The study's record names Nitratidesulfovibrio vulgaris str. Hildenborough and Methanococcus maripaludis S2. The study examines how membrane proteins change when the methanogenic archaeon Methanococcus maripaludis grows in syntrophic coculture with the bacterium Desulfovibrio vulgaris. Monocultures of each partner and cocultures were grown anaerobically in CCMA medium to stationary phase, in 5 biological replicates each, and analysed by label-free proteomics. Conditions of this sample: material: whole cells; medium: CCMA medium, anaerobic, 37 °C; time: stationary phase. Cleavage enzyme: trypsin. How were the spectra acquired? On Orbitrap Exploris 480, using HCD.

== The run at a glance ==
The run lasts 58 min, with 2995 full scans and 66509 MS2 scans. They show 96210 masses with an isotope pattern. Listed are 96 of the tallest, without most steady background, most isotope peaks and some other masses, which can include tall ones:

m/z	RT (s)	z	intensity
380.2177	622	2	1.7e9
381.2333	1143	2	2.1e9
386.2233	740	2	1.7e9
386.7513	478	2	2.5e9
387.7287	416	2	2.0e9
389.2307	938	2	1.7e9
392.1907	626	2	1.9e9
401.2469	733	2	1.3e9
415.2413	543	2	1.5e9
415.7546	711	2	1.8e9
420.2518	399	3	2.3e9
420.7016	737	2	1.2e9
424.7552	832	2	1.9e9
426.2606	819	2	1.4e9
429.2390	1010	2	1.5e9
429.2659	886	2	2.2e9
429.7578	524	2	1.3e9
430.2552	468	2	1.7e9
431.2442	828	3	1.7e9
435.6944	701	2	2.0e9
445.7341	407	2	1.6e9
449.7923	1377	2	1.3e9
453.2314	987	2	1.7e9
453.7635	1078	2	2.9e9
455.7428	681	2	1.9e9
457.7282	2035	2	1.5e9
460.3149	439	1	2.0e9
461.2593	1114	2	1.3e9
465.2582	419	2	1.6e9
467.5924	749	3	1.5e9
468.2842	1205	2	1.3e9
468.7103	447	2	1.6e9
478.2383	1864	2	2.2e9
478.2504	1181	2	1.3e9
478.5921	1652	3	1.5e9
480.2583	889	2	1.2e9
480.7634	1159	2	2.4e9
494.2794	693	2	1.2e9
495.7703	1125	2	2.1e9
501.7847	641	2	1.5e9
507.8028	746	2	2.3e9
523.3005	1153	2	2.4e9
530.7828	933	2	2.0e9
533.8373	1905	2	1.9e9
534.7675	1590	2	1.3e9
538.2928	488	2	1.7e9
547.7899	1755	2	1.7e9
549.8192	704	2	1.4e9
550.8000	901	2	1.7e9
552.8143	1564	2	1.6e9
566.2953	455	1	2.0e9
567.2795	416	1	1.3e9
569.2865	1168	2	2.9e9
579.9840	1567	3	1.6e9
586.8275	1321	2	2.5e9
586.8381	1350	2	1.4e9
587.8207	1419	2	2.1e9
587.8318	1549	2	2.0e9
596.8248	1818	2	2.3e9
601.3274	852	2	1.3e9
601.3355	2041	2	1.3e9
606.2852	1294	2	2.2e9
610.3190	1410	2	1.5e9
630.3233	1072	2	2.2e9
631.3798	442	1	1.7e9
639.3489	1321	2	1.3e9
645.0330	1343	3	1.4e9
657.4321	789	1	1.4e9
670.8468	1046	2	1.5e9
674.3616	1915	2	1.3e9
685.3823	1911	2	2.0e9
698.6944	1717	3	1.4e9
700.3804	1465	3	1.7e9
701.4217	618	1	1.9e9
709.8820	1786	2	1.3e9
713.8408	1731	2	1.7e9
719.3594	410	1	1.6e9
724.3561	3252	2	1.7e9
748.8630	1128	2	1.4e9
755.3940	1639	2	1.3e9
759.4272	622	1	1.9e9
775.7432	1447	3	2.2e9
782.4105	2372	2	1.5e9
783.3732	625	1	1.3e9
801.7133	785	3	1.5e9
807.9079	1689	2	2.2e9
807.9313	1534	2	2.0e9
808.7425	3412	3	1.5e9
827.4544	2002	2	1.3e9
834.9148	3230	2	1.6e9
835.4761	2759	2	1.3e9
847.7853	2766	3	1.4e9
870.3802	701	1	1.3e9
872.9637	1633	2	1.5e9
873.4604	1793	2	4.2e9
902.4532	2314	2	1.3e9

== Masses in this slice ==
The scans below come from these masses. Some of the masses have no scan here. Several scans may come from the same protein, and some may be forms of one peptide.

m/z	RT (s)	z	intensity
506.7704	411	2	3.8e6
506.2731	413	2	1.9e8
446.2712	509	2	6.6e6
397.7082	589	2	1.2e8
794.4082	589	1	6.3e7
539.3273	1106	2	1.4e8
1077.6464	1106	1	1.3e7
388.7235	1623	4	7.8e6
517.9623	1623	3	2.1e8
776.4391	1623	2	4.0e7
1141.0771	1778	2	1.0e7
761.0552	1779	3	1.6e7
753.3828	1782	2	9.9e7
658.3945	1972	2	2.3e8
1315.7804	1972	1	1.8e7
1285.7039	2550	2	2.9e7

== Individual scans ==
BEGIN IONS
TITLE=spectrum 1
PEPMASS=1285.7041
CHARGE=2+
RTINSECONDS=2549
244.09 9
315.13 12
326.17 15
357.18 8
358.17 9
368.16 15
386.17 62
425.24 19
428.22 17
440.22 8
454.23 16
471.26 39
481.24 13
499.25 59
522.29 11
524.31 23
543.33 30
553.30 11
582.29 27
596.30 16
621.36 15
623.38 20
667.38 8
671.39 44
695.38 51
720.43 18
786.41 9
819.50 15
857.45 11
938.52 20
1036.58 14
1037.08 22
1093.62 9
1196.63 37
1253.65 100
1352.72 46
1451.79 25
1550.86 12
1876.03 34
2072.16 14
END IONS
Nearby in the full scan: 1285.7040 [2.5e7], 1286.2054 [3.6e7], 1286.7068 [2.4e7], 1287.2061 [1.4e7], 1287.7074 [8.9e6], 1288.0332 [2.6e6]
Ranked matches: {"AAGGEIPVPLDVVVGPELADGAPATVR": 0.99}
Assigned peaks: [(244.09, "internal-GGE"), (315.13, "internal-AGGE"), (326.17, "internal-PLD"), (357.18, "internal-GGEI"), (358.17, "a5"), (368.16, "b5-H2O"), (386.17, "b5"), (425.24, "internal-VPLD"), (471.26, "a6"), (481.24, "b6-H2O"), (499.25, "b6"), (522.29, "internal-PVPLD"), (524.31, "internal-PLDVV"), (543.33, "y5"), (596.30, "b7"), (621.36, "internal-PVPLDV"), (623.38, "internal-PLDVVV"), (667.38, "a8"), (671.39, "y7"), (695.38, "b8"), (786.41, "y8"), (857.45, "y9"), (938.52, "y19²⁺"), (1036.58, "y21²⁺"), (1037.08, "y21²⁺ iso1"), (1196.63, "y12"), (1253.65, "y13"), (1352.72, "y14"), (1451.79, "y15"), (1550.86, "y16"), (1876.03, "y19"), (2072.16, "y21")]

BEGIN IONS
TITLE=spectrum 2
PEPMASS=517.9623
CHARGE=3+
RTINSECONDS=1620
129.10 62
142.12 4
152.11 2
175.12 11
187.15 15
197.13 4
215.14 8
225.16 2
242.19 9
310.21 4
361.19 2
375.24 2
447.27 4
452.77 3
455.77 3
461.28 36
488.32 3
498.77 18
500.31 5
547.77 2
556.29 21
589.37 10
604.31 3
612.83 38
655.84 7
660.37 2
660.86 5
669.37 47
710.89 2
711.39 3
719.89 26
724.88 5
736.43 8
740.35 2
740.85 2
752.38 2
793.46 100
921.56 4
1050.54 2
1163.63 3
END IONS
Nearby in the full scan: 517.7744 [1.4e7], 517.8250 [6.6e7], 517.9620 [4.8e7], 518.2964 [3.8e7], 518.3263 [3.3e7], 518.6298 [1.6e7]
Ranked matches: {"LTLLDNLSHRVDR": 0.99}
Assigned peaks: [(175.12, "y1"), (187.15, "a2"), (197.13, "b2-H2O"), (215.14, "b2"), (310.21, "b3-H2O"), (498.77, "y8²⁺"), (547.77, "y9-NH3²⁺"), (556.29, "y9²⁺"), (604.31, "y10-NH3²⁺"), (612.83, "y10²⁺"), (660.37, "y11-H2O²⁺"), (660.86, "y11-NH3²⁺"), (669.37, "y11²⁺"), (710.89, "y12-H2O²⁺"), (711.39, "y12-NH3²⁺"), (719.89, "y12²⁺"), (752.38, "y6-NH3")]
Likely co-fragmented peptide: LKGFTLSLR [z=2] - b2 242.19, y4 488.32, y5 589.37, y6 736.43, y7 793.46

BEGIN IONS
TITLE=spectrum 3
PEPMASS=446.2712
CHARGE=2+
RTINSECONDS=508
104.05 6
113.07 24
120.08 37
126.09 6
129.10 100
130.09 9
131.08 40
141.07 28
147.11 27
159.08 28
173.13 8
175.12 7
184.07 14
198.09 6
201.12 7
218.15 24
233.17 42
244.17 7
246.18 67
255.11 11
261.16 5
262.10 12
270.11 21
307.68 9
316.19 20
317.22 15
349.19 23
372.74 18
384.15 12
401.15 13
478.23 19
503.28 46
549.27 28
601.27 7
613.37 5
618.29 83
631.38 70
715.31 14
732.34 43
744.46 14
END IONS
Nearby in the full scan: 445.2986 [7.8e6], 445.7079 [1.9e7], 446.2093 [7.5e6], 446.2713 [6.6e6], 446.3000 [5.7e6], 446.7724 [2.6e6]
Ranked matches: {"FLKGEK[Acetyl]K": 0.90}
Assigned peaks: [(120.08, "imm. F"), (126.09, "imm. K(ac)-NH3"), (129.10, "y1-H2O"), (130.09, "y1-NH3"), (147.11, "y1"), (233.17, "a2"), (261.16, "b2"), (307.68, "y5-NH3²⁺"), (316.19, "y5²⁺"), (317.22, "y2"), (372.74, "y6²⁺"), (503.28, "y4"), (613.37, "y5-H2O"), (631.38, "y5"), (744.46, "y6")]

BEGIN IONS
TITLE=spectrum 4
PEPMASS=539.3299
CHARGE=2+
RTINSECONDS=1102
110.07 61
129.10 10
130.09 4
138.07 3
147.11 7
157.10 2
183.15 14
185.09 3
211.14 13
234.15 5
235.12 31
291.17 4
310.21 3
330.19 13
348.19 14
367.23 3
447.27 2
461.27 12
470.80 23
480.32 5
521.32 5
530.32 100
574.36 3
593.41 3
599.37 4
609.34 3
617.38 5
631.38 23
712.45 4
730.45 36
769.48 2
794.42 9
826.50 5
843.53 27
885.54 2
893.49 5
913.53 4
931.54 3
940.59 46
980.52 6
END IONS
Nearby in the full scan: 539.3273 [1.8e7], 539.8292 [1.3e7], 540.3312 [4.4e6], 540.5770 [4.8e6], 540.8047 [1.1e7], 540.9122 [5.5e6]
Ranked matches: {"HPLVGIIGGSK": 0.99}
Assigned peaks: [(110.07, "imm. H"), (129.10, "y1-H2O"), (130.09, "y1-NH3"), (147.11, "y1"), (157.10, "internal-VG"), (183.15, "internal-PL-CO"), (211.14, "internal-PL"), (234.15, "y2"), (235.12, "b2"), (291.17, "y3"), (310.21, "internal-PLV"), (330.19, "b3-H2O"), (348.19, "y4"), (367.23, "internal-PLVG"), (447.27, "b4"), (461.27, "y5"), (470.80, "y10²⁺"), (480.32, "internal-PLVGI"), (530.32, "precursor-H2O²⁺"), (574.36, "y6"), (593.41, "internal-PLVGII"), (599.37, "b6-H2O"), (617.38, "b6"), (631.38, "y7"), (712.45, "b7-H2O"), (769.48, "b8-H2O"), (826.50, "b9-H2O"), (843.53, "y9"), (913.53, "b10-H2O"), (931.54, "b10"), (940.59, "y10")]

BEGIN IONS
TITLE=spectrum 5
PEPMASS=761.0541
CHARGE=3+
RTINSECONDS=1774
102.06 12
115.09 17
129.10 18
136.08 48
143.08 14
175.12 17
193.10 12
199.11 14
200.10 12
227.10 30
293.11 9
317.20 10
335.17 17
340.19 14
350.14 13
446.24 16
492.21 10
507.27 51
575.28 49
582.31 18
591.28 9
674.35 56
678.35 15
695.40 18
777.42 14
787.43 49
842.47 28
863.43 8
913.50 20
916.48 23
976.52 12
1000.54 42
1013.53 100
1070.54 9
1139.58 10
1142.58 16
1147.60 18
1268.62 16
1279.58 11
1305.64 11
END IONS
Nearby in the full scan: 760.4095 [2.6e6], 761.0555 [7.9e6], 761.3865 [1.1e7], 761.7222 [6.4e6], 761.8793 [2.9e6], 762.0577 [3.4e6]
Ranked matches: {"AAGYEVGKSLYEPELVEEAAR": 0.99}
Assigned peaks: [(102.06, "imm. E"), (115.09, "a2"), (136.08, "imm. Y"), (143.08, "b2"), (175.12, "y1"), (199.11, "internal-EP-CO"), (200.10, "b3"), (227.10, "internal-EP"), (293.11, "internal-YE"), (317.20, "y3"), (340.19, "internal-PEL"), (350.14, "internal-GYE"), (446.24, "y4"), (492.21, "b5"), (507.27, "y9²⁺"), (575.28, "y5"), (591.28, "b6"), (674.35, "y6"), (787.43, "y7"), (863.43, "b9"), (916.48, "y8"), (976.52, "b10"), (1013.53, "y9"), (1139.58, "b11"), (1142.58, "y10"), (1268.62, "b12"), (1305.64, "y11")]

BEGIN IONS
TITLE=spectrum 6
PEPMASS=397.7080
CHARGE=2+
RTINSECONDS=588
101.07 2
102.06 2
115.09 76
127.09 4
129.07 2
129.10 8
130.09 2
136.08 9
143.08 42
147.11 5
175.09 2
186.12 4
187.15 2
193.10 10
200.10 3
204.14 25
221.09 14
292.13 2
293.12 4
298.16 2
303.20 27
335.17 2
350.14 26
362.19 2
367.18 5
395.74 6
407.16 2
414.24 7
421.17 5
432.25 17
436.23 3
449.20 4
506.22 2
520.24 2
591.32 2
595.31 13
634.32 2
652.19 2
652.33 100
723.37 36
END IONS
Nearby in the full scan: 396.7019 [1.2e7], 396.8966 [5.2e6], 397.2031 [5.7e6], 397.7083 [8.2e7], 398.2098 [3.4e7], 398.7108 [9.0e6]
Ranked matches: {"AAGYEVGK": 0.99}
Assigned peaks: [(101.07, "internal-AG-CO"), (102.06, "imm. E"), (115.09, "a2"), (129.07, "internal-AG"), (129.10, "y1-H2O"), (130.09, "y1-NH3"), (136.08, "imm. Y"), (143.08, "b2"), (147.11, "y1"), (186.12, "y2-H2O"), (193.10, "internal-GY-CO"), (200.10, "b3"), (204.14, "y2"), (221.09, "internal-GY"), (292.13, "internal-AGY"), (293.12, "internal-YE"), (298.16, "y5²⁺"), (303.20, "y3"), (350.14, "internal-GYE"), (362.19, "y7²⁺"), (414.24, "y4-H2O"), (432.25, "y4"), (449.20, "internal-GYEV"), (595.31, "y5"), (634.32, "y6-H2O"), (652.33, "y6"), (723.37, "y7")]

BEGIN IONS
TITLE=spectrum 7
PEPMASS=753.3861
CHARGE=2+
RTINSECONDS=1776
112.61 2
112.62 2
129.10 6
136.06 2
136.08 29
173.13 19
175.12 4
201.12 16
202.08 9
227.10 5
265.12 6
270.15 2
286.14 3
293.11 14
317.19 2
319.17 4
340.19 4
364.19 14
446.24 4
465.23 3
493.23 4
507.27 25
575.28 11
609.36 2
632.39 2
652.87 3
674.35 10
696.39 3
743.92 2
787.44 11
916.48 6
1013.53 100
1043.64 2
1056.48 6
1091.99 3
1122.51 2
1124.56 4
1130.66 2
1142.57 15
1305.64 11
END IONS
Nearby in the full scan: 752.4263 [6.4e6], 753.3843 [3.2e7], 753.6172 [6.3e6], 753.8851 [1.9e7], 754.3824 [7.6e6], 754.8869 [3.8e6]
Against scan 5, the neutral mass is about 775.38 Da lighter. Recurring here: scan 5's y5, y6, y7, y8, y9, y9²⁺, y10 and y11. Shifted by that mass: that scan's b11 to 364.19 (b3 here), b12 to 493.23 (b4 here).
Ranked matches: {"SLYEPELVEEAAR": 0.99}
Assigned peaks: [(136.08, "imm. Y"), (173.13, "a2"), (175.12, "y1"), (201.12, "b2"), (227.10, "internal-EP"), (265.12, "internal-YE-CO"), (293.11, "internal-YE"), (317.19, "y3"), (340.19, "internal-PEL"), (364.19, "b3"), (446.24, "y4"), (465.23, "a4"), (493.23, "b4"), (507.27, "y9²⁺"), (575.28, "y5"), (674.35, "y6"), (787.44, "y7"), (916.48, "y8"), (1013.53, "y9"), (1124.56, "y10-H2O"), (1142.57, "y10"), (1305.64, "y11")]

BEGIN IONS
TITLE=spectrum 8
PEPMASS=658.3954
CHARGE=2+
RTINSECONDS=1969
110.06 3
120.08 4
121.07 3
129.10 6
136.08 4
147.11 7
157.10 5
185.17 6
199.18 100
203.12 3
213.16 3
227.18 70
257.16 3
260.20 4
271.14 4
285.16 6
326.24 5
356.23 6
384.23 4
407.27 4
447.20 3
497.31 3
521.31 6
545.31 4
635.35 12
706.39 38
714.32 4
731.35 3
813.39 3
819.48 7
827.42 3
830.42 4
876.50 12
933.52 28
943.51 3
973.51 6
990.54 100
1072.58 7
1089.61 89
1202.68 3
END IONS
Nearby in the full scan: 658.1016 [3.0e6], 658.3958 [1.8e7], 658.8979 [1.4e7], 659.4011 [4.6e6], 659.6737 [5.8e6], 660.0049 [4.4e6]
Ranked matches: {"LIVGGGIANNFIK": 0.99}
Assigned peaks: [(120.08, "imm. F"), (129.10, "y1-H2O"), (147.11, "y1"), (157.10, "internal-VG"), (185.17, "internal-IV-CO"), (199.18, "a2"), (213.16, "internal-IV"), (227.18, "b2"), (260.20, "y2"), (271.14, "internal-VGGG"), (285.16, "internal-GGGI"), (326.24, "b3"), (407.27, "y3"), (447.20, "internal-ANNF"), (497.31, "b6"), (521.31, "y4"), (545.31, "y11²⁺"), (635.35, "y5"), (706.39, "y6"), (819.48, "y7"), (876.50, "y8"), (933.52, "y9"), (973.51, "y10-NH3"), (990.54, "y10"), (1072.58, "y11-NH3"), (1089.61, "y11")]

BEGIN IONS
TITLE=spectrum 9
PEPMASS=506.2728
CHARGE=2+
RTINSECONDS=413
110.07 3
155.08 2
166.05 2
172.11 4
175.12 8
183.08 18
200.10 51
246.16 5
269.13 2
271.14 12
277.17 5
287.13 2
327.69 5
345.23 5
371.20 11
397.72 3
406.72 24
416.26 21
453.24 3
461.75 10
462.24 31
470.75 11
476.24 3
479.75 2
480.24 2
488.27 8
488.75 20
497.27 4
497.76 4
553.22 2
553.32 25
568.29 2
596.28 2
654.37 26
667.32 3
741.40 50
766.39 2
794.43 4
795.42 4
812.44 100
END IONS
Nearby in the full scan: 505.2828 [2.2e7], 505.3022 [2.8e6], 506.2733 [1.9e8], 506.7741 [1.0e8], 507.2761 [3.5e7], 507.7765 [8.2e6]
Ranked matches: {"AQASTHAVAR": 0.99}
Assigned peaks: [(110.07, "imm. H"), (172.11, "a2"), (175.12, "y1"), (183.08, "b2-NH3"), (200.10, "b2"), (246.16, "y2"), (269.13, "internal-QAS-H2O"), (271.14, "b3"), (277.17, "y5²⁺"), (287.13, "internal-QAS"), (327.69, "y6²⁺"), (345.23, "y3"), (371.20, "y7²⁺"), (397.72, "y8-H2O²⁺"), (406.72, "y8²⁺"), (416.26, "y4"), (461.75, "y9-H2O²⁺"), (462.24, "y9-NH3²⁺"), (470.75, "y9²⁺"), (497.27, "precursor-H2O²⁺"), (497.76, "precursor-NH3²⁺"), (553.32, "y5"), (568.29, "a6"), (596.28, "b6"), (654.37, "y6"), (667.32, "b7"), (741.40, "y7"), (766.39, "b8"), (794.43, "y8-H2O"), (795.42, "y8-NH3"), (812.44, "y8")]

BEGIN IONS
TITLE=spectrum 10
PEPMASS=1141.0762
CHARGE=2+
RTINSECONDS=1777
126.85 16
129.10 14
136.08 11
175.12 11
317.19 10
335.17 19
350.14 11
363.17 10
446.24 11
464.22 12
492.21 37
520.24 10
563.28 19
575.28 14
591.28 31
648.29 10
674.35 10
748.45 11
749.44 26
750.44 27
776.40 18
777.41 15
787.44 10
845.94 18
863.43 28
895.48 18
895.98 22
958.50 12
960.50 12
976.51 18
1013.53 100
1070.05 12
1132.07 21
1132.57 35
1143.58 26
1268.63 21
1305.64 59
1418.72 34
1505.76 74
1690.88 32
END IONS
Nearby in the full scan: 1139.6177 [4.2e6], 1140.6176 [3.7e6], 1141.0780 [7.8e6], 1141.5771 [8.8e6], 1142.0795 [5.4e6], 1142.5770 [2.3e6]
Same neutral mass as scan 5, at another charge and at about the same time. Shared peaks include scan 5's y1, y3, y4, y5, y6, y7, y9 and y11.
Ranked matches: {"AAGYEVGKSLYEPELVEEAAR": 0.99}
Assigned peaks: [(136.08, "imm. Y"), (175.12, "y1"), (317.19, "y3"), (335.17, "a4"), (350.14, "internal-GYE"), (363.17, "b4"), (446.24, "y4"), (464.22, "a5"), (492.21, "b5"), (563.28, "a6"), (575.28, "y5"), (591.28, "b6"), (674.35, "y6"), (776.40, "b8"), (787.44, "y7"), (845.94, "y15²⁺"), (863.43, "b9"), (895.48, "y16²⁺"), (895.98, "y16²⁺ iso1"), (958.50, "b10-H2O"), (976.51, "b10"), (1013.53, "y9"), (1070.05, "y19²⁺"), (1132.07, "precursor-H2O²⁺"), (1132.57, "precursor-NH3²⁺"), (1268.63, "b12"), (1305.64, "y11"), (1418.72, "y12"), (1505.76, "y13"), (1690.88, "y15")]

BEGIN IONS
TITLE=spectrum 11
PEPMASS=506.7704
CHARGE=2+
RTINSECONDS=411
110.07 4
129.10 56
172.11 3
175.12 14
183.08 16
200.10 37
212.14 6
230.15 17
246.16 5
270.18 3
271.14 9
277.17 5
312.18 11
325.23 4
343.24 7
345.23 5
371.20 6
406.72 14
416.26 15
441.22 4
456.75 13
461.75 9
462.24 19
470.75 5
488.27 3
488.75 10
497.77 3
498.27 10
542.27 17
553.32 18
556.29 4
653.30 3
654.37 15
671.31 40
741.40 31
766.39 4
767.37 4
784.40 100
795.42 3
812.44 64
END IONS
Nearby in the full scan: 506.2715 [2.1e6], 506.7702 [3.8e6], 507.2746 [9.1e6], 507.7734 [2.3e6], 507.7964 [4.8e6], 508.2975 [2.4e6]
Ranked matches: {"AQASTHAVAR with an M+1 precursor": 0.90}
Assigned peaks: [(110.07, "imm. H"), (172.11, "a2"), (175.12, "y1"), (183.08, "b2-NH3"), (200.10, "b2"), (246.16, "y2"), (271.14, "b3"), (277.17, "y5²⁺"), (345.23, "y3"), (371.20, "y7²⁺"), (406.72, "y8²⁺"), (416.26, "y4"), (461.75, "y9-H2O²⁺"), (462.24, "y9-NH3²⁺"), (470.75, "y9²⁺"), (553.32, "y5"), (654.37, "y6"), (741.40, "y7"), (766.39, "b8"), (795.42, "y8-NH3"), (812.44, "y8")]

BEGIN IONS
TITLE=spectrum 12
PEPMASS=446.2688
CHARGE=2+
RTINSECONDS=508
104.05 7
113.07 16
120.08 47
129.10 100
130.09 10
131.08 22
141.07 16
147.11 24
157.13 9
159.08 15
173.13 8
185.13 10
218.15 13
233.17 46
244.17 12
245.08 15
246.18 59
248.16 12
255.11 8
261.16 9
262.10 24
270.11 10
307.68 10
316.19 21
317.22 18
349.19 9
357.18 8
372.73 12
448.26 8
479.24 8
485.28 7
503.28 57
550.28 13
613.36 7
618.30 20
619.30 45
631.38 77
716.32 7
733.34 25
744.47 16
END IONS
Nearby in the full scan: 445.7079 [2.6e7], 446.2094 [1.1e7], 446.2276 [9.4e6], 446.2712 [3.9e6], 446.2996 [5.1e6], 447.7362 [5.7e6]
The same precursor as scan 3 and at about the same time. Recurring here: that scan's b2, y1, y2, y4, y5, y5²⁺, y6 and y6²⁺.
Ranked matches: {"FLKGEK[Acetyl]K": 0.85}
Assigned peaks: [(120.08, "imm. F"), (129.10, "y1-H2O"), (130.09, "y1-NH3"), (147.11, "y1"), (233.17, "a2"), (261.16, "b2"), (307.68, "y5-NH3²⁺"), (316.19, "y5²⁺"), (317.22, "y2"), (357.18, "internal-GEK[Acetyl]"), (372.73, "y6²⁺"), (485.28, "y4-H2O"), (503.28, "y4"), (613.36, "y5-H2O"), (631.38, "y5"), (744.47, "y6")]

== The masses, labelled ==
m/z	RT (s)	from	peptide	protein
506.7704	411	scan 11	AQASTHAVAR with an M+1 precursor	pgk
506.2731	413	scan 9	AQASTHAVAR	pgk
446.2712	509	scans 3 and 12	FLKGEK[Acetyl]K	pgk
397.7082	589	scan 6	AAGYEVGK	pgk
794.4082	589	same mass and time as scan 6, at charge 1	AAGYEVGK	pgk
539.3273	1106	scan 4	HPLVGIIGGSK	pgk
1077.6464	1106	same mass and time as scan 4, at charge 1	HPLVGIIGGSK	pgk
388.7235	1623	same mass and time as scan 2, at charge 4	LTLLDNLSHRVDR	pgk
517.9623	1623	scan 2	LTLLDNLSHRVDR	pgk
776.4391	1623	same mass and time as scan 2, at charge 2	LTLLDNLSHRVDR	pgk
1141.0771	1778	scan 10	AAGYEVGKSLYEPELVEEAAR	pgk
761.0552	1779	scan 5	AAGYEVGKSLYEPELVEEAAR	pgk
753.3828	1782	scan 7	SLYEPELVEEAAR	pgk
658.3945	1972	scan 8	LIVGGGIANNFIK	pgk
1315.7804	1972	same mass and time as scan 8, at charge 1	LIVGGGIANNFIK	pgk
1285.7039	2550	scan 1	AAGGEIPVPLDVVVGPELADGAPATVR	pgk

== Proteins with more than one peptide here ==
- Scans 1, 2, 3, 4, 5, 6, 7, 8, 9, 10, 11 and 12: 9 peptides of Phosphoglycerate kinase (pgk, P62412, Nitratidesulfovibrio vulgaris). These scans cover residues 114-120, 147-156, 183-193, 198-244 and 251-277 of its 393 residues.